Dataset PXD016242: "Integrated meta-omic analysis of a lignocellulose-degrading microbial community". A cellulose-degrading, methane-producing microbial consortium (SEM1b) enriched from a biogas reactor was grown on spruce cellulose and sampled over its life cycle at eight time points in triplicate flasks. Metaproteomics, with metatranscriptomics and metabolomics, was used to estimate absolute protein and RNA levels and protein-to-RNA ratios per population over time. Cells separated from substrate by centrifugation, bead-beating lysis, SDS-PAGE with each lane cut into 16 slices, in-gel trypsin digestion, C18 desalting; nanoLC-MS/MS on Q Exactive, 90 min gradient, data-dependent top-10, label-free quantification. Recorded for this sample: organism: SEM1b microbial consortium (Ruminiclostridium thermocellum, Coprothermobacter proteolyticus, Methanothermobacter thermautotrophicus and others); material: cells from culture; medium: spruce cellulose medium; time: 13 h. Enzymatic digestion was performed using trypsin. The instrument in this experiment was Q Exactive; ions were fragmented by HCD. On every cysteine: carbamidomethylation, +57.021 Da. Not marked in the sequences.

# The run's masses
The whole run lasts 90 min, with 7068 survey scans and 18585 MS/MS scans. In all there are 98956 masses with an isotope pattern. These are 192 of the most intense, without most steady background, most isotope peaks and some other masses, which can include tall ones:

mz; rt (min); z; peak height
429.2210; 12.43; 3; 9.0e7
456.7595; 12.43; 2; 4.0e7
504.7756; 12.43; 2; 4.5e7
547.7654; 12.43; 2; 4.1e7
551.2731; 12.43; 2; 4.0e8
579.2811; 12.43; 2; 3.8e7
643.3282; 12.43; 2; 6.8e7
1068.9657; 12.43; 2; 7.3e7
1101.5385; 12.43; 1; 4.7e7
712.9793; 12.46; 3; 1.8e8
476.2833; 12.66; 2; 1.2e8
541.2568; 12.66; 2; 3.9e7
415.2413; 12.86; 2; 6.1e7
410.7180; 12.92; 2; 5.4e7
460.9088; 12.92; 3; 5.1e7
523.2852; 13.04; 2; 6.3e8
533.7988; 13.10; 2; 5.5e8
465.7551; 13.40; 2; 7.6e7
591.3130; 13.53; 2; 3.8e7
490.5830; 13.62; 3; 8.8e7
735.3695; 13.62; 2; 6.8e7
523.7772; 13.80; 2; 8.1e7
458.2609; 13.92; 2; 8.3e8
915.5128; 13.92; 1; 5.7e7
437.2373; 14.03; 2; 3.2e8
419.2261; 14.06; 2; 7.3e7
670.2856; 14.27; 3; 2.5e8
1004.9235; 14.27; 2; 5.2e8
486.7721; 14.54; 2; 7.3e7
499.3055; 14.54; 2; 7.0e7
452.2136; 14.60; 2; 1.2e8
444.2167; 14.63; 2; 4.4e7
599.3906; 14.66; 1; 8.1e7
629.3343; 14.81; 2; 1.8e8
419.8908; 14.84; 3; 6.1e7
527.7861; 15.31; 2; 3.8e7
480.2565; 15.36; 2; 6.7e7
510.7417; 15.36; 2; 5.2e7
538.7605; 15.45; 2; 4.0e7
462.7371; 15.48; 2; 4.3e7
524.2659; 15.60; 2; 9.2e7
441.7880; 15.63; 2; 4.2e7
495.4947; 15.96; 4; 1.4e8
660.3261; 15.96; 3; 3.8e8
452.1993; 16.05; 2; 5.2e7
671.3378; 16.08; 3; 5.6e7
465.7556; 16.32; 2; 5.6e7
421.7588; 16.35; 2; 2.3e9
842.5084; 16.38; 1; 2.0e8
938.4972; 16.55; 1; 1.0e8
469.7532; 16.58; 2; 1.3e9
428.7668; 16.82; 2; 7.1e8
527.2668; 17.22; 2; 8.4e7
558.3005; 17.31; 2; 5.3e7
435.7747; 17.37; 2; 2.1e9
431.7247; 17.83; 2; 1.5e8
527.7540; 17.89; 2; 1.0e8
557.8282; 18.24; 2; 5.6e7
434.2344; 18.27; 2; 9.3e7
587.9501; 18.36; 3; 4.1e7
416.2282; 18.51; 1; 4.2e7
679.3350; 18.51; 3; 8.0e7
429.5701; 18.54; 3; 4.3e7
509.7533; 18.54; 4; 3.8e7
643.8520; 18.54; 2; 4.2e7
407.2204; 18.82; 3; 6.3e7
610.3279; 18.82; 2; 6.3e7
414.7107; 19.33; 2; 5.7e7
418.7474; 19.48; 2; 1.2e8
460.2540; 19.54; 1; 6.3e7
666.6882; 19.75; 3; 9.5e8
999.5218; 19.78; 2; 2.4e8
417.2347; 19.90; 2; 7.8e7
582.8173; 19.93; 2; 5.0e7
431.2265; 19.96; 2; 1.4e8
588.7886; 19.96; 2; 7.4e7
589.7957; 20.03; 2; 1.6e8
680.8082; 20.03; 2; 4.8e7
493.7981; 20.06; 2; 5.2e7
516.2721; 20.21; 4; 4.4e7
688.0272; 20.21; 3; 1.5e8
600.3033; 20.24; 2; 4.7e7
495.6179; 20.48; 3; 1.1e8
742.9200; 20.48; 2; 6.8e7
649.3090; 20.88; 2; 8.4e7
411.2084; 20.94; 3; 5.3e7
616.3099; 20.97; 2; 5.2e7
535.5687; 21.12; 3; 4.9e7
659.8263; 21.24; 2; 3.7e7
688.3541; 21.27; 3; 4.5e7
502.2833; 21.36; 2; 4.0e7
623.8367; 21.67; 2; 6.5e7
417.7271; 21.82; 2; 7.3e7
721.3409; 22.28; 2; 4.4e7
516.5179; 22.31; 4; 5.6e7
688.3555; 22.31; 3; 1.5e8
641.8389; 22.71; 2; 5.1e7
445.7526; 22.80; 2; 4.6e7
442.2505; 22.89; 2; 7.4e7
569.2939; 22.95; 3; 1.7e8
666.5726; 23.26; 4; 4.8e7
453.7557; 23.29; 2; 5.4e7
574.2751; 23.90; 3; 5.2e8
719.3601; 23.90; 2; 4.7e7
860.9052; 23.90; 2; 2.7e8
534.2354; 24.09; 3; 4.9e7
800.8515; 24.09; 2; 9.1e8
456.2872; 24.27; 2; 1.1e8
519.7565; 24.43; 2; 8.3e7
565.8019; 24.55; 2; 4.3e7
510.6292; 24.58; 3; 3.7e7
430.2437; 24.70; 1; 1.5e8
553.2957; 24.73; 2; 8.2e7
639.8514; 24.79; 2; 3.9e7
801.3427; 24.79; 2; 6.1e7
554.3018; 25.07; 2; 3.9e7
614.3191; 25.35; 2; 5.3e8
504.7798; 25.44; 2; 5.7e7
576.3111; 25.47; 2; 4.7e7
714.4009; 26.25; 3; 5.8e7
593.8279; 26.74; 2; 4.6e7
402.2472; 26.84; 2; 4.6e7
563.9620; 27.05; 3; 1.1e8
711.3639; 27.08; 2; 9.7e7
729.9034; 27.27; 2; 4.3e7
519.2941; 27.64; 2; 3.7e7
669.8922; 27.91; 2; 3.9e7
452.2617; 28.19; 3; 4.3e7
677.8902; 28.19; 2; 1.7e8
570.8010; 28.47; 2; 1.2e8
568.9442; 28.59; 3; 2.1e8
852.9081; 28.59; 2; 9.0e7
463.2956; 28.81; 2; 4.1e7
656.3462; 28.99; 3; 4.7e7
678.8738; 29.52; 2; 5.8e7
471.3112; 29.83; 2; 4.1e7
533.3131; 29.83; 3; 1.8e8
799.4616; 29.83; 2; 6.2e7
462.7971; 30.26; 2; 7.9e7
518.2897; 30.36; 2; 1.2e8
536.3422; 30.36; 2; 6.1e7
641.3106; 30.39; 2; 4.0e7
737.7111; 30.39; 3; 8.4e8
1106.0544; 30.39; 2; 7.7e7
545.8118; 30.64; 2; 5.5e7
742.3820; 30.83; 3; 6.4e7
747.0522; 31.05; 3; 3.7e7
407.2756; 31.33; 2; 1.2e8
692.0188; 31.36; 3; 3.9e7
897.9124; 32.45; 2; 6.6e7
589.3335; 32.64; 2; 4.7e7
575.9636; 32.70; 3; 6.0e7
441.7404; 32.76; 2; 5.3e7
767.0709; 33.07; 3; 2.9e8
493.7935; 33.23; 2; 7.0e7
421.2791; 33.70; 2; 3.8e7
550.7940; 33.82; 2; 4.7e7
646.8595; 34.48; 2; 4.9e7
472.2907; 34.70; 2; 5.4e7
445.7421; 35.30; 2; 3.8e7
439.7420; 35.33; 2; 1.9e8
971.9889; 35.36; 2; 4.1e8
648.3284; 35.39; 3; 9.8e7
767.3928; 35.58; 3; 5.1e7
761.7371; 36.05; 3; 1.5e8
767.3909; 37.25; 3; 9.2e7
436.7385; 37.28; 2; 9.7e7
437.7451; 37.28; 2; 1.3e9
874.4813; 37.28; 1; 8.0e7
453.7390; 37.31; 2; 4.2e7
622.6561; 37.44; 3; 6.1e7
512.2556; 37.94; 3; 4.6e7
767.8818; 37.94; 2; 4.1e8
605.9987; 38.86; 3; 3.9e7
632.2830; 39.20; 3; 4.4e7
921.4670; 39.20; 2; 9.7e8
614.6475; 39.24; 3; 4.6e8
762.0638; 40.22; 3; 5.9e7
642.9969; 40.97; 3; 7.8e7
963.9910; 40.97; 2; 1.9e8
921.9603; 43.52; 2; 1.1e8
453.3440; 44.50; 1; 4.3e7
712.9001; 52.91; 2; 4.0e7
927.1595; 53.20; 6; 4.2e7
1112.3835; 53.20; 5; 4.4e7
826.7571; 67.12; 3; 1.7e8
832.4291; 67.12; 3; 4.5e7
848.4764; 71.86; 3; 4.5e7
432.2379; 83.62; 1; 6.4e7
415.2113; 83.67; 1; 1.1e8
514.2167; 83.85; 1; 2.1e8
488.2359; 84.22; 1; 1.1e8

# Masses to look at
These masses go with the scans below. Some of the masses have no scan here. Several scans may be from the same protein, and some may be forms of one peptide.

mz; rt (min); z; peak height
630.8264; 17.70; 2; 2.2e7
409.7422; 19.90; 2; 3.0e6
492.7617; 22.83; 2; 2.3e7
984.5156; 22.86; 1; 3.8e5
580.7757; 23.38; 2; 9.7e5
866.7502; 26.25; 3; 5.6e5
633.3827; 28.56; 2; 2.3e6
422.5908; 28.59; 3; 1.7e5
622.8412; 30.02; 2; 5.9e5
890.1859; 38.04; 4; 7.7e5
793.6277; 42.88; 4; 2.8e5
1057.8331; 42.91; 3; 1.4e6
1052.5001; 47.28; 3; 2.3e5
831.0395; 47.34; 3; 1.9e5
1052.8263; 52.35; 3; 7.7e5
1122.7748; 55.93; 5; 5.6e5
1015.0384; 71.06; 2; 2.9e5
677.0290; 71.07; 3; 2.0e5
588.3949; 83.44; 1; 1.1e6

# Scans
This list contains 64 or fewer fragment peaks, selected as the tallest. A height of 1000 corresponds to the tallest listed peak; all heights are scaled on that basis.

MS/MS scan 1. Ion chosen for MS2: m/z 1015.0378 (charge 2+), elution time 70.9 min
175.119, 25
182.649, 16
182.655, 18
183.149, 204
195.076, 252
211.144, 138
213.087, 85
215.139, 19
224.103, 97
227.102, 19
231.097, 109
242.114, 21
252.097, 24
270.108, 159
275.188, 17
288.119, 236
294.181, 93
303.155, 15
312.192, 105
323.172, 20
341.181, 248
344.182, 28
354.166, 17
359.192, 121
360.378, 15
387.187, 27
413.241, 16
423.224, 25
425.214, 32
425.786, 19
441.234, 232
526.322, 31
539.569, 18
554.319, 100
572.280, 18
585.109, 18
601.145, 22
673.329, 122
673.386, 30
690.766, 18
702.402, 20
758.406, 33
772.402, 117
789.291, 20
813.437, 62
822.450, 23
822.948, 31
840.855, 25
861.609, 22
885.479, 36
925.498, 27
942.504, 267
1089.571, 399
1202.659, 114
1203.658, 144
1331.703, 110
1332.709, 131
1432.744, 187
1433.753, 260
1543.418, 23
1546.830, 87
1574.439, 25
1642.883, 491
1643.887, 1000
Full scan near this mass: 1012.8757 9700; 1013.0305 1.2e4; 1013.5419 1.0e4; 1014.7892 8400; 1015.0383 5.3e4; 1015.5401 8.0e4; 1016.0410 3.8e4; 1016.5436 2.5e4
Peptide: ETGVPLTEIFGIVTFYSR
Reliability: very high, 99%
Lower-ranked matches: n/a
Protein: Fe-hydrogenase gamma subunit (COPRO5265_0177, B5Y700, Coprothermobacter proteolyticus)
Fragment ions:
| m/z | ion |
|---|---|
| 175.119 | y1 |
| 425.214 | y3 |
| 572.280 | y4 |
| 673.329 | y5 |
| 772.402 | y6 |
| 885.479 | y7 |
| 942.504 | y8 |
| 1089.571 | y9 |
| 1202.659 | y10 |
| 1331.703 | y11 |
| 1432.744 | y12 |
| 1642.883 | y14 |
| 231.097 | b2 |
| 288.119 | b3 |
| 387.187 | b4 |
| 813.437 | y14-NH3(2+) |
| 213.087 | b2-H2O |
| 270.108 | b3-H2O |
| 359.192 | a4 |
| 183.149 | int(PL-CO) |
| 211.144 | int(PL) |
| 215.139 | int(LT) |
| 294.181 | int(PLT-H2O) |
| 312.192 | int(PLT) |
| 344.182 | int(LTE) |
| 441.234 | int(PLTE) |
| 554.319 | int(PLTEI) |
| 1203.658 | y10 iso1 |
| 1332.709 | y11 iso1 |
| 1433.753 | y12 iso1 |

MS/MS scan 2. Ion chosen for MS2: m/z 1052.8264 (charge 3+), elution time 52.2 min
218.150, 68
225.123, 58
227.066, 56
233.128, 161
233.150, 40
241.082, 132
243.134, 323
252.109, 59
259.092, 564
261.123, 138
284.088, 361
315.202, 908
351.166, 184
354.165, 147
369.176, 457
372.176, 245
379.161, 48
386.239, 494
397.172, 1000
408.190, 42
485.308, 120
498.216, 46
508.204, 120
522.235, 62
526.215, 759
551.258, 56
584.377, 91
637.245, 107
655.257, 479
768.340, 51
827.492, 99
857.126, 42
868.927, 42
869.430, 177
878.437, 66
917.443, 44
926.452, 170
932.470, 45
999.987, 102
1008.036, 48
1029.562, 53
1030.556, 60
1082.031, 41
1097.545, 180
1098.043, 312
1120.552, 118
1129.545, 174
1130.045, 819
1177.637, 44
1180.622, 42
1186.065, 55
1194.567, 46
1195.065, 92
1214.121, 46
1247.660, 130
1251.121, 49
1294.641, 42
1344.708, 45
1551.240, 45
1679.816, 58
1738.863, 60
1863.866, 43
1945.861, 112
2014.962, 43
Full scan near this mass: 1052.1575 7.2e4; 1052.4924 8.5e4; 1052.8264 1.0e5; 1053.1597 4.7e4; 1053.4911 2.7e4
Peptide: EN(+0.98)GLEELEPYFNGPTSMAFSDKDVVAPAK
Reliability: high, 90%
Lower-ranked matches: n/a
Protein: Large ribosomal subunit protein uL10 (rplJ, A3DIZ2, Acetivibrio thermocellus)
Fragment ions:
| m/z | ion |
|---|---|
| 218.150 | y2 |
| 315.202 | y3 |
| 386.239 | y4 |
| 485.308 | y5 |
| 584.377 | y6 |
| 827.492 | y8 |
| 1029.562 | y10 |
| 1247.660 | y12 |
| 1186.065 | y22(2+) |
| 227.066 | b2-H2O |
| 284.088 | b3-H2O |
| 397.172 | b4-H2O |
| 526.215 | b5-H2O |
| 655.257 | b6-H2O |
| 768.340 | b7-H2O |
| 225.123 | int(LE-H2O) |
| 233.128 | int(PY-CO) |
| 241.082 | int(EE-H2O) |
| 243.134 | int(LE) |
| 259.092 | int(EE) |
| 261.123 | int(PY) |
| 354.165 | int(LEE-H2O) |
| 372.176 | int(LEE) |
| 408.190 | int(PYF) |
| 522.235 | int(PYFN) |

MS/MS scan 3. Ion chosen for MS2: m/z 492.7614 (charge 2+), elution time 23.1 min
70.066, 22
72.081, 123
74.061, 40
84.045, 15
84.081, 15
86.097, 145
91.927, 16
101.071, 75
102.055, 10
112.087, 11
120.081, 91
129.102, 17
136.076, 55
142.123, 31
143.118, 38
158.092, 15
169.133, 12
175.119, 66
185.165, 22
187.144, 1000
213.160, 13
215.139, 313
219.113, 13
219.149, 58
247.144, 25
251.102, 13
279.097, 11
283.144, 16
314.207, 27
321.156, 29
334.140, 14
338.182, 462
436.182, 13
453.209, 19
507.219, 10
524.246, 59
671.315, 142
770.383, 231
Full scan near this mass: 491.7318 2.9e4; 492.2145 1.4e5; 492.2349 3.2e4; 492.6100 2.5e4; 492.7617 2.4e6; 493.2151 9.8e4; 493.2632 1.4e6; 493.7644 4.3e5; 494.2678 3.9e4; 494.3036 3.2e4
Peptide: TIVFADYR
Reliability: very high, 99%
Lower-ranked matches: n/a
Protein: Large ribosomal subunit protein uL10 (rplJ, A3DIZ2, Acetivibrio thermocellus)
Fragment ions:
| m/z | ion |
|---|---|
| 175.119 | y1 |
| 338.182 | y2 |
| 453.209 | y3 |
| 524.246 | y4 |
| 671.315 | y5 |
| 770.383 | y6 |
| 215.139 | b2 |
| 314.207 | b3 |
| 158.092 | y1-NH3 |
| 321.156 | y2-NH3 |
| 436.182 | y3-NH3 |
| 507.219 | y4-NH3 |
| 74.061 | a1 |
| 187.144 | a2 |
| 185.165 | int(IV-CO) |
| 213.160 | int(IV) |
| 219.113 | int(FA) |
| 219.149 | int(VF-CO) |
| 247.144 | int(VF) |
| 251.102 | int(DY-CO) |
| 279.097 | int(DY) |
| 334.140 | int(FAD) |
| 72.081 | immonium V |
| 86.097 | immonium L/I |
| 112.087 | immonium R-NH3 |
| 120.081 | immonium F |
| 136.076 | immonium Y |

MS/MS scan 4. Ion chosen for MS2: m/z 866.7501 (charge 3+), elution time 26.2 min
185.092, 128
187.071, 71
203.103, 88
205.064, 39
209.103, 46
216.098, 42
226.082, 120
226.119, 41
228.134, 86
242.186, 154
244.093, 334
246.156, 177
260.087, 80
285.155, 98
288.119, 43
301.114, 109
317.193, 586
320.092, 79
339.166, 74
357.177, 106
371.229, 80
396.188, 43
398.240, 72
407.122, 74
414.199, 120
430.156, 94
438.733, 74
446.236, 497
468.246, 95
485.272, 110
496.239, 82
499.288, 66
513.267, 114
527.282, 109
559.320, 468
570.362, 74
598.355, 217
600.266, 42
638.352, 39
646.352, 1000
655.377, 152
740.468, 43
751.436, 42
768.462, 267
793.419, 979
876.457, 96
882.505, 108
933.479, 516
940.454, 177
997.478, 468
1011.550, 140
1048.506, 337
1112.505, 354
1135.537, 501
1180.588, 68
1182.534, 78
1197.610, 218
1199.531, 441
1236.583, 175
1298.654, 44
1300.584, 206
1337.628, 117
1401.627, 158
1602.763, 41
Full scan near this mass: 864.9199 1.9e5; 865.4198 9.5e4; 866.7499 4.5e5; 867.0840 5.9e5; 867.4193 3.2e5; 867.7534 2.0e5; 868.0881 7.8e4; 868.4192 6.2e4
Peptide: LKENLGINEGETTSDGM(+15.99)FSLEAAR
Reliability: very high, 99%
Lower-ranked matches: n/a
Protein: Fe-hydrogenase gamma subunit (COPRO5265_0177, B5Y700, Coprothermobacter proteolyticus)
Fragment ions:
| m/z | ion |
|---|---|
| 246.156 | y2 |
| 317.193 | y3 |
| 446.236 | y4 |
| 559.320 | y5 |
| 646.352 | y6 |
| 793.419 | y7 |
| 940.454 | y8 |
| 997.478 | y9 |
| 1112.505 | y10 |
| 1199.531 | y11 |
| 600.266 | y11(2+) |
| 1300.584 | y12 |
| 1401.627 | y13 |
| 242.186 | b2 |
| 371.229 | b3 |
| 485.272 | b4 |
| 598.355 | b5 |
| 655.377 | b6 |
| 768.462 | b7 |
| 882.505 | b8 |
| 1011.550 | b9 |
| 1197.610 | b11 |
| 1298.654 | b12 |
| 876.457 | y8-CH4SO |
| 933.479 | y9-CH4SO |
| 1048.506 | y10-CH4SO |
| 1135.537 | y11-CH4SO |
| 1236.583 | y12-CH4SO |
| 1337.628 | y13-CH4SO |
| 468.246 | b4-NH3 |
| 638.352 | b6-NH3 |
| 751.436 | b7-NH3 |
| 1180.588 | b11-NH3 |
| 570.362 | a5 |
| 740.468 | a7 |
| 185.092 | int(TT-H2O) |
| 187.071 | int(EG) |
| 203.103 | int(TT) |
| 205.064 | int(GM(+15.99)) |
| 216.098 | int(EN-CO) |
| 226.082 | int(EN-H2O) |
| 228.134 | int(NL) |
| 244.093 | int(EN) |
| 260.087 | int(SDG) |
| 285.155 | int(NLG) |
| 288.119 | int(GET) |
| 301.114 | int(NEG) |
| 320.092 | int(DGM(+15.99)) |
| 339.166 | int(ENL-H2O) |
| 357.177 | int(ENL) |
| 398.240 | int(NLGI) |
| 407.122 | int(SDGM(+15.99)) |
| 414.199 | int(ENLG) |
| 430.156 | int(NEGE) |

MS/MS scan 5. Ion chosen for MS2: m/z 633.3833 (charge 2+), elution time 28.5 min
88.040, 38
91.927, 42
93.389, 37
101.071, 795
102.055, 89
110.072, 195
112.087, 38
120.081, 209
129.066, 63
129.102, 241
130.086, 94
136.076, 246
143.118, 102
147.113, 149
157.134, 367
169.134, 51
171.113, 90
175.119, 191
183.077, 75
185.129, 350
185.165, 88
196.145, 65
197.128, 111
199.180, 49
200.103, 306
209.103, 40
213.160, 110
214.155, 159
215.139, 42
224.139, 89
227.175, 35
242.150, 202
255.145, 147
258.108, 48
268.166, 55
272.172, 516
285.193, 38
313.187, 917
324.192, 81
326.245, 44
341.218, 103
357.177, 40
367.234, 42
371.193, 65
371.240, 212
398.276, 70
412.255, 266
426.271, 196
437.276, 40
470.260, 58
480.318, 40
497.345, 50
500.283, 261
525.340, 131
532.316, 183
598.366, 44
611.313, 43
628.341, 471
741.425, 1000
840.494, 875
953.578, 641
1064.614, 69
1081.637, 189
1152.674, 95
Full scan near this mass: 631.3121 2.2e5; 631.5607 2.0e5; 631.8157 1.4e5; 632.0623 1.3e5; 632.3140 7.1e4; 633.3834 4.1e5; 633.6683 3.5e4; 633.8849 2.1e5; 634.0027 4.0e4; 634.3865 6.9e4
Peptide: IAQLVLQEVPR
Reliability: very high, 99%
Lower-ranked matches: n/a
Protein: dUTP diphosphatase (dut, L7VST0, Thermoclostridium stercorarium)
Fragment ions:
| m/z | ion |
|---|---|
| 175.119 | y1 |
| 272.172 | y2 |
| 371.240 | y3 |
| 500.283 | y4 |
| 628.341 | y5 |
| 741.425 | y6 |
| 840.494 | y7 |
| 953.578 | y8 |
| 1081.637 | y9 |
| 1152.674 | y10 |
| 185.129 | b2 |
| 313.187 | b3 |
| 426.271 | b4 |
| 525.340 | b5 |
| 255.145 | y2-NH3 |
| 611.313 | y5-NH3 |
| 1064.614 | y9-NH3 |
| 532.316 | y9-H2O(2+) |
| 157.134 | a2 |
| 285.193 | a3 |
| 398.276 | a4 |
| 497.345 | a5 |
| 169.134 | int(VP-CO) |
| 185.165 | int(LV-CO) |
| 197.128 | int(VP) |
| 200.103 | int(AQ) |
| 213.160 | int(LV) |
| 214.155 | int(QL-CO) |
| 242.150 | int(QL) |
| 258.108 | int(QE) |
| 326.245 | int(LVL) |
| 341.218 | int(QLV) |
| 357.177 | int(QEV) |
| 371.193 | int(LQE) |
| 412.255 | int(AQLV) |
| 470.260 | int(VLQE) |
| 101.071 | immonium Q |
| 102.055 | immonium E |
| 112.087 | immonium R-NH3 |

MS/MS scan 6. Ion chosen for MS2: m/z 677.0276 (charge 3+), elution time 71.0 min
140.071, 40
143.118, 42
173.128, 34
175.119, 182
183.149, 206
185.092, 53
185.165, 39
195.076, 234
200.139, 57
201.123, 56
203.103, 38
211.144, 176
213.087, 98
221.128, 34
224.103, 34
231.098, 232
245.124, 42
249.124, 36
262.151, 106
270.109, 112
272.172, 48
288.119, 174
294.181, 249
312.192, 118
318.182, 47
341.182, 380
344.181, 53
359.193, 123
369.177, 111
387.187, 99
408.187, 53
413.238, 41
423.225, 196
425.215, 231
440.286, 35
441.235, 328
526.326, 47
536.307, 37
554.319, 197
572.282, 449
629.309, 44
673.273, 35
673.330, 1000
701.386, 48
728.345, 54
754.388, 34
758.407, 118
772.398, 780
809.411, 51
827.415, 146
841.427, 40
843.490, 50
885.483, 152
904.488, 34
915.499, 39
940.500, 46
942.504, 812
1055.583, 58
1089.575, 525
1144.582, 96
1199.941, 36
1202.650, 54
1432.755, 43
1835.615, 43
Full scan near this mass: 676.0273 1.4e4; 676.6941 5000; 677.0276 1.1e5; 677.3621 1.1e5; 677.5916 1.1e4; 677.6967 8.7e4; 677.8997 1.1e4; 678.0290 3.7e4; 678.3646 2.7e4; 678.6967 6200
Same neutral mass as scan 1, in a different charge state and at about the same time. Recurring here: scan 1's y4, y5, y6, y7, y8, y9, y10 and y12.
Peptide: ETGVPLTEIFGIVTFYSR
Reliability: very high, 99%
Lower-ranked matches: n/a
Protein: Fe-hydrogenase gamma subunit (COPRO5265_0177, B5Y700, Coprothermobacter proteolyticus)
Fragment ions:
| m/z | ion |
|---|---|
| 175.119 | y1 |
| 262.151 | y2 |
| 425.215 | y3 |
| 572.282 | y4 |
| 673.330 | y5 |
| 772.398 | y6 |
| 885.483 | y7 |
| 942.504 | y8 |
| 1089.575 | y9 |
| 1202.650 | y10 |
| 1432.755 | y12 |
| 231.098 | b2 |
| 288.119 | b3 |
| 387.187 | b4 |
| 827.415 | b8 |
| 940.500 | b9 |
| 1144.582 | b11 |
| 245.124 | y2-NH3 |
| 408.187 | y3-NH3 |
| 754.388 | y6-H2O |
| 213.087 | b2-H2O |
| 270.109 | b3-H2O |
| 369.177 | b4-H2O |
| 809.411 | b8-H2O |
| 203.103 | a2 |
| 359.193 | a4 |
| 173.128 | int(VT-CO) |
| 183.149 | int(PL-CO) |
| 201.123 | int(VT) |
| 211.144 | int(PL) |
| 221.128 | int(TF-CO) |
| 249.124 | int(TF) |
| 294.181 | int(PLT-H2O) |
| 312.192 | int(PLT) |
| 318.182 | int(IFG) |
| 344.181 | int(LTE) |
| 441.235 | int(PLTE) |
| 554.319 | int(PLTEI) |
| 701.386 | int(PLTEIF) |

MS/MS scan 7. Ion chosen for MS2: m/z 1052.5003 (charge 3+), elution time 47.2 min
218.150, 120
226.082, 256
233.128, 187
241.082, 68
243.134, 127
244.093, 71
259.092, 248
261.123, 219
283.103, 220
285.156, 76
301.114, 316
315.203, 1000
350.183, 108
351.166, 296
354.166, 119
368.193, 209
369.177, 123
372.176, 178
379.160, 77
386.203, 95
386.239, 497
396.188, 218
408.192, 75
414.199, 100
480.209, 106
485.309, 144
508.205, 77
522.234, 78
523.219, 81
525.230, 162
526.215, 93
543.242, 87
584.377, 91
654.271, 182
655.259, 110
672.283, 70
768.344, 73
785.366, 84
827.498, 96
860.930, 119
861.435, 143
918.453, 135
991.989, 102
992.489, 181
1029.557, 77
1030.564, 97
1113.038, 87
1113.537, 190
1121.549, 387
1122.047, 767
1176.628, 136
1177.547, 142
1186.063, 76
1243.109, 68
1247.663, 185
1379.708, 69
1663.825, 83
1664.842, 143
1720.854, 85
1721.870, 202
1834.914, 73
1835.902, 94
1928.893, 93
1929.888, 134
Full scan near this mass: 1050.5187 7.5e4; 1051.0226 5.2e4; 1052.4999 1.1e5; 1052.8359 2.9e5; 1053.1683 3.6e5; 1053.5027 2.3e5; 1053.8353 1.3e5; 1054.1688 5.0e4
Against scan 2, this peptide measures about 0.98 Da lighter. The peaks in common include that scan's y3, y4, y5, y6, y8, y10, y12 and y22(2+).
Peptide: ENGLEELEPYFNGPTSMAFSDKDVVAPAK
Reliability: very high, 99%
Lower-ranked matches: n/a
Protein: Large ribosomal subunit protein uL10 (rplJ, A3DIZ2, Acetivibrio thermocellus)
Fragment ions:
| m/z | ion |
|---|---|
| 218.150 | y2 |
| 315.203 | y3 |
| 386.239 | y4 |
| 485.309 | y5 |
| 584.377 | y6 |
| 827.498 | y8 |
| 1029.557 | y10 |
| 1176.628 | y11 |
| 1247.663 | y12 |
| 1663.825 | y16 |
| 1720.854 | y17 |
| 860.930 | y17(2+) |
| 1834.914 | y18 |
| 1121.549 | y21(2+) |
| 1186.063 | y22(2+) |
| 244.093 | b2 |
| 301.114 | b3 |
| 414.199 | b4 |
| 543.242 | b5 |
| 672.283 | b6 |
| 785.366 | b7 |
| 1113.038 | y21-NH3(2+) |
| 1177.547 | y22-NH3(2+) |
| 226.082 | b2-H2O |
| 283.103 | b3-H2O |
| 396.188 | b4-H2O |
| 525.230 | b5-H2O |
| 526.215 | b5-NH3 |
| 654.271 | b6-H2O |
| 655.259 | b6-NH3 |
| 768.344 | b7-NH3 |
| 386.203 | a4 |
| 233.128 | int(PY-CO) |
| 241.082 | int(EE-H2O) |
| 243.134 | int(LE) |
| 259.092 | int(EE) |
| 261.123 | int(PY) |
| 285.156 | int(NGL) |
| 354.166 | int(LEE-H2O) |
| 372.176 | int(LEE) |
| 408.192 | int(PYF) |
| 522.234 | int(PYFN) |
| 861.435 | y17(2+) iso1 |
| 1030.564 | y10 iso1 |
| 1113.537 | y21-NH3(2+) iso1 |
| 1122.047 | y21(2+) iso1 |
| 1664.842 | y16 iso1 |
| 1835.902 | y18 iso1 |

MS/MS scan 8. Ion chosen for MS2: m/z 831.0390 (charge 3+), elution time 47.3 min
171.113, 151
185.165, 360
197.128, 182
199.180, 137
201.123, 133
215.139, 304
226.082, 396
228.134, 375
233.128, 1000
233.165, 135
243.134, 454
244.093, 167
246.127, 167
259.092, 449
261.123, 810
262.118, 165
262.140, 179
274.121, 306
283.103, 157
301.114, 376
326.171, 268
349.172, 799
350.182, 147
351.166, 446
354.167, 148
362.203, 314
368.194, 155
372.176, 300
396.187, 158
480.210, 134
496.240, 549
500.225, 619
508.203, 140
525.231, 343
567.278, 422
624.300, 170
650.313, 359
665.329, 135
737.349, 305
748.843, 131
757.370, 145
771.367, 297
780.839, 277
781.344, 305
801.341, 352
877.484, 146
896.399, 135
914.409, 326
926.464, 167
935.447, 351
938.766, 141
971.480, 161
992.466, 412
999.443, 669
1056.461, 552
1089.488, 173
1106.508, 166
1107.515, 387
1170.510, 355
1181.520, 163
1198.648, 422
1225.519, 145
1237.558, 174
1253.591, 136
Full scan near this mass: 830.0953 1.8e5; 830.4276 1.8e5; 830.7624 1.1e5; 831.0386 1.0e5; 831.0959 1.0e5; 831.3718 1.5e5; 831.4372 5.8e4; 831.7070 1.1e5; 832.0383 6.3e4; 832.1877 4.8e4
Against scan 7, this peptide measures about 664.38 Da lighter. Recurring here: scan 7's b2 and b3. Moved by the same mass: scan 7's y16 to 999.443 (y9 here), y17 to 1056.461 (y10 here), y18 to 1170.510 (y11 here).
Peptide: ENGLEELEPYFNGPTSM(+15.99)AFSDK
Reliability: very high, 99%
Lower-ranked matches: n/a
Protein: Large ribosomal subunit protein uL10 (rplJ, A3DIZ2, Acetivibrio thermocellus)
Fragment ions:
| m/z | ion |
|---|---|
| 262.140 | y2 |
| 349.172 | y3 |
| 496.240 | y4 |
| 567.278 | y5 |
| 801.341 | y7 |
| 999.443 | y9 |
| 500.225 | y9(2+) |
| 1056.461 | y10 |
| 1170.510 | y11 |
| 1181.520 | y21(2+) |
| 244.093 | b2 |
| 301.114 | b3 |
| 914.409 | b8 |
| 650.313 | y6-CH4SO |
| 737.349 | y7-CH4SO |
| 935.447 | y9-CH4SO |
| 992.466 | y10-CH4SO |
| 1106.508 | y11-CH4SO |
| 780.839 | y14-NH3(2+) |
| 226.082 | b2-H2O |
| 283.103 | b3-H2O |
| 396.187 | b4-H2O |
| 525.231 | b5-H2O |
| 896.399 | b8-H2O |
| 354.167 | int(LEE-H2O) |
| 372.176 | int(LEE) |
| 781.344 | y14-NH3(2+) iso1 |

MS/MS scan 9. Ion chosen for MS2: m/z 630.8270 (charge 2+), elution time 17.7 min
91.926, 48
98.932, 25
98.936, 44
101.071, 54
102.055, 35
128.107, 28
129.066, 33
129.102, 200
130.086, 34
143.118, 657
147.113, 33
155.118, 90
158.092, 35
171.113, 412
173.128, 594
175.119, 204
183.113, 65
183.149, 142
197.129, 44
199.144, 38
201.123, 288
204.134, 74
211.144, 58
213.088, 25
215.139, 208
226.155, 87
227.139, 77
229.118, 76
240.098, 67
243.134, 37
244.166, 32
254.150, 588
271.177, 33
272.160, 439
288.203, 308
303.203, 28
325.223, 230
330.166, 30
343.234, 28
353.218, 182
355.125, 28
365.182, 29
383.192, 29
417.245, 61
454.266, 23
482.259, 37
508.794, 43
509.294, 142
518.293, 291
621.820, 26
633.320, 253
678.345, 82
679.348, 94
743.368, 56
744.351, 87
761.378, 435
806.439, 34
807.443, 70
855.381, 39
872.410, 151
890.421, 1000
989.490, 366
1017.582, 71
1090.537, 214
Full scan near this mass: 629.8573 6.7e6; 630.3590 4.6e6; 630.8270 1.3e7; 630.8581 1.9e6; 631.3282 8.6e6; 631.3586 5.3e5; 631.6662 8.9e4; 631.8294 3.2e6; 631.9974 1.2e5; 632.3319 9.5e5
Peptide: GLTVEQDTELR
Reliability: very high, 99%
Lower-ranked matches: n/a
Protein: Large ribosomal subunit protein uL10 (rplJ, A3DIZ2, Acetivibrio thermocellus)
Fragment ions:
| m/z | ion |
|---|---|
| 175.119 | y1 |
| 288.203 | y2 |
| 417.245 | y3 |
| 518.293 | y4 |
| 633.320 | y5 |
| 761.378 | y6 |
| 890.421 | y7 |
| 989.490 | y8 |
| 1090.537 | y9 |
| 171.113 | b2 |
| 272.160 | b3 |
| 158.092 | y1-NH3 |
| 271.177 | y2-NH3 |
| 744.351 | y6-NH3 |
| 872.410 | y7-H2O |
| 254.150 | b3-H2O |
| 353.218 | b4-H2O |
| 482.259 | b5-H2O |
| 143.118 | a2 |
| 244.166 | a3 |
| 621.820 | prec-H2O(2+) |
| 173.128 | int(TV-CO) |
| 183.113 | int(TV-H2O) |
| 197.129 | int(LT-H2O) |
| 201.123 | int(TV) |
| 215.139 | int(LT) |
| 229.118 | int(VE) |
| 243.134 | int(EL) |
| 330.166 | int(TVE) |
| 101.071 | immonium Q |
| 102.055 | immonium E |

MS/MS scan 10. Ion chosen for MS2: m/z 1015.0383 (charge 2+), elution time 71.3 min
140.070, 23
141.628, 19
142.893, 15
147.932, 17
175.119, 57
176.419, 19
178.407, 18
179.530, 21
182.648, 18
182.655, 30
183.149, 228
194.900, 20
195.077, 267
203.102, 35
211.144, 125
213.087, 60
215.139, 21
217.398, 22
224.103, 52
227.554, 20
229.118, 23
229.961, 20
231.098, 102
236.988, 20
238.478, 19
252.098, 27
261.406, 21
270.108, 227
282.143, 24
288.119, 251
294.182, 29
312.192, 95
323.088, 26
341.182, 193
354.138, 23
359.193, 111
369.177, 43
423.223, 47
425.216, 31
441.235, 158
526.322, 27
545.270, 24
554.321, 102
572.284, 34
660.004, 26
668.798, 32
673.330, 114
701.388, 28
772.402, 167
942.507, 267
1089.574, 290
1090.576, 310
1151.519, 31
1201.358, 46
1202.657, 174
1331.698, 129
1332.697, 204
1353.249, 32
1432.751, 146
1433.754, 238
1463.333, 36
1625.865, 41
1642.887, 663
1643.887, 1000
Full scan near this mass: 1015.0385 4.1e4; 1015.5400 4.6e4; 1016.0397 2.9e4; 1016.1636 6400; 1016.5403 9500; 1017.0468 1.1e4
Same precursor as scan 1 and at about the same time. Recurring here: that scan's y5, y6, y8, y9, y10, y11, y12 and y14.
Peptide: ETGVPLTEIFGIVTFYSR
Reliability: very high, 99%
Lower-ranked matches: n/a
Protein: Fe-hydrogenase gamma subunit (COPRO5265_0177, B5Y700, Coprothermobacter proteolyticus)
Fragment ions:
| m/z | ion |
|---|---|
| 175.119 | y1 |
| 425.216 | y3 |
| 572.284 | y4 |
| 673.330 | y5 |
| 772.402 | y6 |
| 942.507 | y8 |
| 1089.574 | y9 |
| 1202.657 | y10 |
| 1331.698 | y11 |
| 1432.751 | y12 |
| 1642.887 | y14 |
| 231.098 | b2 |
| 288.119 | b3 |
| 1625.865 | y14-NH3 |
| 213.087 | b2-H2O |
| 270.108 | b3-H2O |
| 369.177 | b4-H2O |
| 203.102 | a2 |
| 183.149 | int(PL-CO) |
| 211.144 | int(PL) |
| 215.139 | int(LT) |
| 294.182 | int(PLT-H2O) |
| 312.192 | int(PLT) |
| 441.235 | int(PLTE) |
| 554.321 | int(PLTEI) |
| 701.388 | int(PLTEIF) |
| 1090.576 | y9 iso1 |
| 1332.697 | y11 iso1 |
| 1433.754 | y12 iso1 |
| 1643.887 | y14 iso1 |

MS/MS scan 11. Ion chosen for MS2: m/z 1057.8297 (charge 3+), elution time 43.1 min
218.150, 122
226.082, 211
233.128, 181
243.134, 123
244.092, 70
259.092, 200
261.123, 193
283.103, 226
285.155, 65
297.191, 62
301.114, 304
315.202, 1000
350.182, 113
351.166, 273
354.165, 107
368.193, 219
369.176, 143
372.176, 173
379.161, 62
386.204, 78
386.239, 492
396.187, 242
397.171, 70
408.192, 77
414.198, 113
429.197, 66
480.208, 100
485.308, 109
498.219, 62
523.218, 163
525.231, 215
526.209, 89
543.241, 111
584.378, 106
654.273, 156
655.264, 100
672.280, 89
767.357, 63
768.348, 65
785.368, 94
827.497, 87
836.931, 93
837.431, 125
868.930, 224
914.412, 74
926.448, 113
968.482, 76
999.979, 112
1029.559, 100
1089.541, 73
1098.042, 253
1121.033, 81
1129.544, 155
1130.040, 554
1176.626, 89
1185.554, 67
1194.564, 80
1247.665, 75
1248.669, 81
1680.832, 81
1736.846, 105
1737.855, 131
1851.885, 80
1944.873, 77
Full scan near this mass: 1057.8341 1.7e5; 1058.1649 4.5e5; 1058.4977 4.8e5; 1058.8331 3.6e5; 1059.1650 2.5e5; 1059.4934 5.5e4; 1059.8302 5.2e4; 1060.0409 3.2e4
Compared with scan 7, this peptide measures about 15.99 Da heavier. Recurring here: that scan's y3, y4, y5, y6, y8, y10, y11 and y12. Shifted by that mass, divided by the ion's charge: that scan's y17 to 1736.846, y17(2+) to 868.930, y21(2+) to 1129.544.
Peptide: ENGLEELEPYFNGPTSM(+15.99)AFSDKDVVAPAK
Reliability: very high, 99%
Lower-ranked matches: n/a
Protein: Large ribosomal subunit protein uL10 (rplJ, A3DIZ2, Acetivibrio thermocellus)
Fragment ions:
| m/z | ion |
|---|---|
| 218.150 | y2 |
| 315.202 | y3 |
| 386.239 | y4 |
| 485.308 | y5 |
| 584.378 | y6 |
| 827.497 | y8 |
| 1029.559 | y10 |
| 1176.626 | y11 |
| 1247.665 | y12 |
| 1736.846 | y17 |
| 868.930 | y17(2+) |
| 1129.544 | y21(2+) |
| 244.092 | b2 |
| 301.114 | b3 |
| 414.198 | b4 |
| 543.241 | b5 |
| 672.280 | b6 |
| 785.368 | b7 |
| 914.412 | b8 |
| 297.191 | y3-H2O |
| 836.931 | y17-CH4SO(2+) |
| 1121.033 | y21-NH3(2+) |
| 1185.554 | y22-NH3(2+) |
| 226.082 | b2-H2O |
| 283.103 | b3-H2O |
| 396.187 | b4-H2O |
| 397.171 | b4-NH3 |
| 525.231 | b5-H2O |
| 526.209 | b5-NH3 |
| 654.273 | b6-H2O |
| 767.357 | b7-H2O |
| 768.348 | b7-NH3 |
| 386.204 | a4 |
| 233.128 | int(PY-CO) |
| 243.134 | int(LE) |
| 259.092 | int(EE) |
| 261.123 | int(PY) |
| 285.155 | int(NGL) |
| 354.165 | int(LEE-H2O) |
| 372.176 | int(LEE) |
| 408.192 | int(PYF) |
| 429.197 | int(GLEE) |
| 837.431 | y17-CH4SO(2+) iso1 |
| 1248.669 | y12 iso1 |
| 1737.855 | y17 iso1 |

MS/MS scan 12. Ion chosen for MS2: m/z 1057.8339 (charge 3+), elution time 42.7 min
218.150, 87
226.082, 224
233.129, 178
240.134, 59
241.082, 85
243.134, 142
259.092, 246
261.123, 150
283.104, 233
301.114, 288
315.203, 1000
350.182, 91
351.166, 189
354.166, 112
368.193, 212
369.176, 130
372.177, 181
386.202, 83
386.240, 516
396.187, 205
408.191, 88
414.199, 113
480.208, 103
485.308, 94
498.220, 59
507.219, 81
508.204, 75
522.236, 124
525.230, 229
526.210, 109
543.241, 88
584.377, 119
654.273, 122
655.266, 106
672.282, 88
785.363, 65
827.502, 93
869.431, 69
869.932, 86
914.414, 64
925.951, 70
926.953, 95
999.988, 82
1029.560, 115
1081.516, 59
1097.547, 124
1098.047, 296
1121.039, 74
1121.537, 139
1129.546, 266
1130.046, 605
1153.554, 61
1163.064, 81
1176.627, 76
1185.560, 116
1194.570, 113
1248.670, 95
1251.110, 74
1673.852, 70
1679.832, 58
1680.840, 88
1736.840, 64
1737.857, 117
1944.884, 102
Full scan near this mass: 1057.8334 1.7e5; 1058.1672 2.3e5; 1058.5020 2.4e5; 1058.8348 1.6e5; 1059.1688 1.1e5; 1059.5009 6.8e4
The same precursor as scan 11 and at about the same time. The peaks in common include that scan's y4, y5, y6, y8, y10, y11, y17 and y21(2+).
Peptide: ENGLEELEPYFNGPTSM(+15.99)AFSDKDVVAPAK
Reliability: very high, 99%
Lower-ranked matches: n/a
Protein: Large ribosomal subunit protein uL10 (rplJ, A3DIZ2, Acetivibrio thermocellus)
Fragment ions:
| m/z | ion |
|---|---|
| 218.150 | y2 |
| 315.203 | y3 |
| 386.240 | y4 |
| 485.308 | y5 |
| 584.377 | y6 |
| 827.502 | y8 |
| 1029.560 | y10 |
| 1176.627 | y11 |
| 1679.832 | y16 |
| 1736.840 | y17 |
| 925.951 | y18(2+) |
| 1129.546 | y21(2+) |
| 301.114 | b3 |
| 414.199 | b4 |
| 543.241 | b5 |
| 672.282 | b6 |
| 785.363 | b7 |
| 914.414 | b8 |
| 1097.547 | y21-CH4SO(2+) |
| 1121.039 | y21-NH3(2+) |
| 1185.560 | y22-NH3(2+) |
| 226.082 | b2-H2O |
| 283.104 | b3-H2O |
| 396.187 | b4-H2O |
| 525.230 | b5-H2O |
| 526.210 | b5-NH3 |
| 654.273 | b6-H2O |
| 386.202 | a4 |
| 233.129 | int(PY-CO) |
| 240.134 | int(APA) |
| 241.082 | int(EE-H2O) |
| 243.134 | int(LE) |
| 259.092 | int(EE) |
| 261.123 | int(PY) |
| 354.166 | int(LEE-H2O) |
| 372.177 | int(LEE) |
| 408.191 | int(PYF) |
| 522.236 | int(PYFN) |
| 1098.047 | y21-CH4SO(2+) iso1 |
| 1121.537 | y21-NH3(2+) iso1 |
| 1130.046 | y21(2+) iso1 |
| 1680.840 | y16 iso1 |
| 1737.857 | y17 iso1 |

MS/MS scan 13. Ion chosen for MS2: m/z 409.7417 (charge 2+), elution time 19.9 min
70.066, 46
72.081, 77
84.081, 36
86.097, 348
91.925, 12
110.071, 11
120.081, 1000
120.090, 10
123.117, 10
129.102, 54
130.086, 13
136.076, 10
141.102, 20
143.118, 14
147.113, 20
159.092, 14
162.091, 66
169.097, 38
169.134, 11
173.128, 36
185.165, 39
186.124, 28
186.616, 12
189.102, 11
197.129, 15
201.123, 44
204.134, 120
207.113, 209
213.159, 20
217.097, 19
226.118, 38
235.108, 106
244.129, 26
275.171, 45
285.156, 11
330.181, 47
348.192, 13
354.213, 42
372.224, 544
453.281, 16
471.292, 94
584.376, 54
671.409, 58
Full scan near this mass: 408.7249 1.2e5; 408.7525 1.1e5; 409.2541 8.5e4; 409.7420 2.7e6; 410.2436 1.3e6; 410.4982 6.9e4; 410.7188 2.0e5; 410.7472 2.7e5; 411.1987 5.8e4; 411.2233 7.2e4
Peptide: FSIVPAGK
Reliability: very high, 99%
Lower-ranked matches: n/a
Protein: Fe-hydrogenase gamma subunit (COPRO5265_0177, B5Y700, Coprothermobacter proteolyticus)
Fragment ions:
| m/z | ion |
|---|---|
| 147.113 | y1 |
| 204.134 | y2 |
| 275.171 | y3 |
| 372.224 | y4 |
| 186.616 | y4(2+) |
| 471.292 | y5 |
| 584.376 | y6 |
| 671.409 | y7 |
| 235.108 | b2 |
| 348.192 | b3 |
| 129.102 | y1-H2O |
| 130.086 | y1-NH3 |
| 186.124 | y2-H2O |
| 354.213 | y4-H2O |
| 217.097 | b2-H2O |
| 330.181 | b3-H2O |
| 207.113 | a2 |
| 141.102 | int(PA-CO) |
| 169.097 | int(PA) |
| 169.134 | int(VP-CO) |
| 173.128 | int(SI-CO) |
| 185.165 | int(IV-CO) |
| 197.129 | int(VP) |
| 201.123 | int(SI) |
| 213.159 | int(IV) |
| 226.118 | int(PAG) |
| 70.066 | immonium P |
| 72.081 | immonium V |
| 84.081 | immonium K-NH3 |
| 86.097 | immonium L/I |
| 120.081 | immonium F |

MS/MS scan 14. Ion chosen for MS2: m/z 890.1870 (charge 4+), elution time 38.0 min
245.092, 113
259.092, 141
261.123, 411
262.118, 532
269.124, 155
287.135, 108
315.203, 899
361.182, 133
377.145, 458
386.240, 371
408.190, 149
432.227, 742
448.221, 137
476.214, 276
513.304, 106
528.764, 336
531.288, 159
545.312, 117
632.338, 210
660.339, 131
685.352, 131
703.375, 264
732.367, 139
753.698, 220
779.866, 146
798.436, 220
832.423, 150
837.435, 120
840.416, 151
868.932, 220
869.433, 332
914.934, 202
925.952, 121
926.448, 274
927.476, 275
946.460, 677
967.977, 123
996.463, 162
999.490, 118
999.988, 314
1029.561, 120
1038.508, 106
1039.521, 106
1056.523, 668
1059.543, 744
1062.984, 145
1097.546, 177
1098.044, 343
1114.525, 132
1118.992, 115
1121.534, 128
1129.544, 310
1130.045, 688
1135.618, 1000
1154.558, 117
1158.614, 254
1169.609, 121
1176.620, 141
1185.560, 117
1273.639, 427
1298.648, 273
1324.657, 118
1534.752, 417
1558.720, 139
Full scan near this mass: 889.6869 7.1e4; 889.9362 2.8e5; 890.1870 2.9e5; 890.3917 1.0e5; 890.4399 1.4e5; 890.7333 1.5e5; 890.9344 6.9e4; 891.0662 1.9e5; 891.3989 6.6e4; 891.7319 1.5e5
Peptide: LAAKEN(+0.98)GLEELEPYFNGPTSM(+15.99)AFSDKDVVAPAK at M+2
Reliability: high, 90%
Lower-ranked matches: n/a
Protein: Large ribosomal subunit protein uL10 (rplJ, A3DIZ2, Acetivibrio thermocellus)
Fragment ions:
| m/z | ion |
|---|---|
| 315.203 | y3 |
| 386.240 | y4 |
| 1029.561 | y10 |
| 1176.620 | y11 |
| 840.416 | y16(2+) |
| 868.932 | y17(2+) |
| 925.952 | y18(2+) |
| 999.490 | y19(2+) |
| 1129.544 | y21(2+) |
| 513.304 | b5 |
| 685.352 | b7 |
| 798.436 | b8 |
| 927.476 | b9 |
| 1056.523 | b10 |
| 528.764 | b10(2+) |
| 1169.609 | b11 |
| 1298.648 | b12 |
| 1158.614 | y11-H2O |
| 732.367 | y14-H2O(2+) |
| 1097.546 | y21-CH4SO(2+) |
| 1185.560 | y22-NH3(2+) |
| 1038.508 | b10-H2O |
| 269.124 | int(NGP) |
| 408.190 | int(PYF) |
| 869.433 | y17(2+) iso1 |
| 926.448 | y18(2+) iso1 |
| 999.988 | y19(2+) iso1 |
| 1098.044 | y21-CH4SO(2+) iso1 |
| 1130.045 | y21(2+) iso1 |

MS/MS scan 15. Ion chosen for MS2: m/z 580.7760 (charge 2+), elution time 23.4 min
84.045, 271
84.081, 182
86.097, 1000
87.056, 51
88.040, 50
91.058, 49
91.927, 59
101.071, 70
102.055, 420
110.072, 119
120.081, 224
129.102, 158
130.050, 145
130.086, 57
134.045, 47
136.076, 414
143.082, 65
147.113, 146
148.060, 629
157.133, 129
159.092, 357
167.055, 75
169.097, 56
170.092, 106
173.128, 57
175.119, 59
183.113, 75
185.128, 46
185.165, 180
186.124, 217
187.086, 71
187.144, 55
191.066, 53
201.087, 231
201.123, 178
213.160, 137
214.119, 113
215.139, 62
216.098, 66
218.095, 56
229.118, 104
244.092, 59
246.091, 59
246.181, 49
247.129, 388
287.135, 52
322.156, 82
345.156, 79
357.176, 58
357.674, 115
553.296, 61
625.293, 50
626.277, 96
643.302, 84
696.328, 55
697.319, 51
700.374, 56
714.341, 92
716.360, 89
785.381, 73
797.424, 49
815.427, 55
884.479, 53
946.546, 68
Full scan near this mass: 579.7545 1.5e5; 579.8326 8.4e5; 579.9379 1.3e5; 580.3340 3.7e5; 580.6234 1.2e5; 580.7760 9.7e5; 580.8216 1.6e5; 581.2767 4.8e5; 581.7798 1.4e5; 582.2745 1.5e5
Peptide: QDLSQAAAEVE
Reliability: very high, 99%
Lower-ranked matches: n/a
Protein: Fe-hydrogenase gamma subunit (COPRO5265_0177, B5Y700, Coprothermobacter proteolyticus)
Fragment ions:
| m/z | ion |
|---|---|
| 148.060 | y1 |
| 247.129 | y2 |
| 244.092 | b2 |
| 357.176 | b3 |
| 643.302 | b6 |
| 714.341 | b7 |
| 785.381 | b8 |
| 130.050 | y1-H2O |
| 229.118 | y2-H2O |
| 625.293 | b6-H2O |
| 626.277 | b6-NH3 |
| 696.328 | b7-H2O |
| 697.319 | b7-NH3 |
| 101.071 | a1 |
| 216.098 | a2 |
| 214.119 | int(AAA) |
| 287.135 | int(SQA) |
| 84.045 | immonium E-H2O |
| 86.097 | immonium L/I |
| 88.040 | immonium D |
| 102.055 | immonium E |

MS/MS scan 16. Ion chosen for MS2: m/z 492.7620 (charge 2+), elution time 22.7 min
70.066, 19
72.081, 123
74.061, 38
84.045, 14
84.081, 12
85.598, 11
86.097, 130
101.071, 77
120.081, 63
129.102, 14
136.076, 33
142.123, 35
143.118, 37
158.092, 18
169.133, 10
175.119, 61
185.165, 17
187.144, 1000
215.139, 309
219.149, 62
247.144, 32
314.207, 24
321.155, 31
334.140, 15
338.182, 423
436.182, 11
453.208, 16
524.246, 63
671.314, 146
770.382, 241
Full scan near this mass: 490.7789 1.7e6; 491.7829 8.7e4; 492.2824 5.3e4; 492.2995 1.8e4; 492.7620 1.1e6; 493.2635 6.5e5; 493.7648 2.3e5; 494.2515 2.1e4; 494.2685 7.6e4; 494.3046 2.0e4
The same precursor as scan 3 and at about the same time. Recurring here: scan 3's b2, b3, y1, y2, y3, y4, y5 and y6.
Peptide: TIVFADYR
Reliability: very high, 99%
Lower-ranked matches: n/a
Protein: Large ribosomal subunit protein uL10 (rplJ, A3DIZ2, Acetivibrio thermocellus)
Fragment ions:
| m/z | ion |
|---|---|
| 175.119 | y1 |
| 338.182 | y2 |
| 453.208 | y3 |
| 524.246 | y4 |
| 671.314 | y5 |
| 770.382 | y6 |
| 215.139 | b2 |
| 314.207 | b3 |
| 158.092 | y1-NH3 |
| 321.155 | y2-NH3 |
| 436.182 | y3-NH3 |
| 74.061 | a1 |
| 187.144 | a2 |
| 219.149 | int(VF-CO) |
| 247.144 | int(VF) |
| 334.140 | int(FAD) |
| 72.081 | immonium V |
| 86.097 | immonium L/I |
| 120.081 | immonium F |
| 136.076 | immonium Y |

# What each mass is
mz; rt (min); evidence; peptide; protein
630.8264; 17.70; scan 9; GLTVEQDTELR; rplJ
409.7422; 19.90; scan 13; FSIVPAGK; Fe-hydrogenase gamma subunit (B5Y700)
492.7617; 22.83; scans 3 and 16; TIVFADYR; rplJ
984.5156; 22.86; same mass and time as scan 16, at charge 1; TIVFADYR; rplJ
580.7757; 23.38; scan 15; QDLSQAAAEVE; Fe-hydrogenase gamma subunit (B5Y700)
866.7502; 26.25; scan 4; LKENLGINEGETTSDGM(+15.99)FSLEAAR; Fe-hydrogenase gamma subunit (B5Y700)
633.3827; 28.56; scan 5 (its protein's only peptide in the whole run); IAQLVLQEVPR; dut (rests on one peptide)
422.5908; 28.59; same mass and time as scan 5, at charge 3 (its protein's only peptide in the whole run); IAQLVLQEVPR; dut (rests on one peptide)
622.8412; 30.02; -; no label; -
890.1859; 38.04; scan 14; LAAKEN(+0.98)GLEELEPYFNGPTSM(+15.99)AFSDKDVVAPAK at M+2; rplJ
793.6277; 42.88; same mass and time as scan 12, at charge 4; ENGLEELEPYFNGPTSM(+15.99)AFSDKDVVAPAK; rplJ
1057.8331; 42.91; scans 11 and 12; ENGLEELEPYFNGPTSM(+15.99)AFSDKDVVAPAK; rplJ
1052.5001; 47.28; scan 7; ENGLEELEPYFNGPTSMAFSDKDVVAPAK; rplJ
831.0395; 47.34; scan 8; ENGLEELEPYFNGPTSM(+15.99)AFSDK; rplJ
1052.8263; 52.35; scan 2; EN(+0.98)GLEELEPYFNGPTSMAFSDKDVVAPAK; rplJ
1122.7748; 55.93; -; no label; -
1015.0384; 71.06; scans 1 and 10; ETGVPLTEIFGIVTFYSR; Fe-hydrogenase gamma subunit (B5Y700)
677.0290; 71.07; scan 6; ETGVPLTEIFGIVTFYSR; Fe-hydrogenase gamma subunit (B5Y700)
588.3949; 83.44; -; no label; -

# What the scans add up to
- Scans 1, 4, 6, 10, 13 and 15: 4 peptides of Fe-hydrogenase gamma subunit (COPRO5265_0177, B5Y700, Coprothermobacter proteolyticus). These scans cover residues 55-80, 103-126 and 162-172 of its 172 residues.
- Scans 2, 3, 7, 8, 9, 11, 12, 14 and 16: 5 peptides of Large ribosomal subunit protein uL10 (rplJ, A3DIZ2, Acetivibrio thermocellus). These scans cover residues 26-44 and 64-96 of its 178 residues.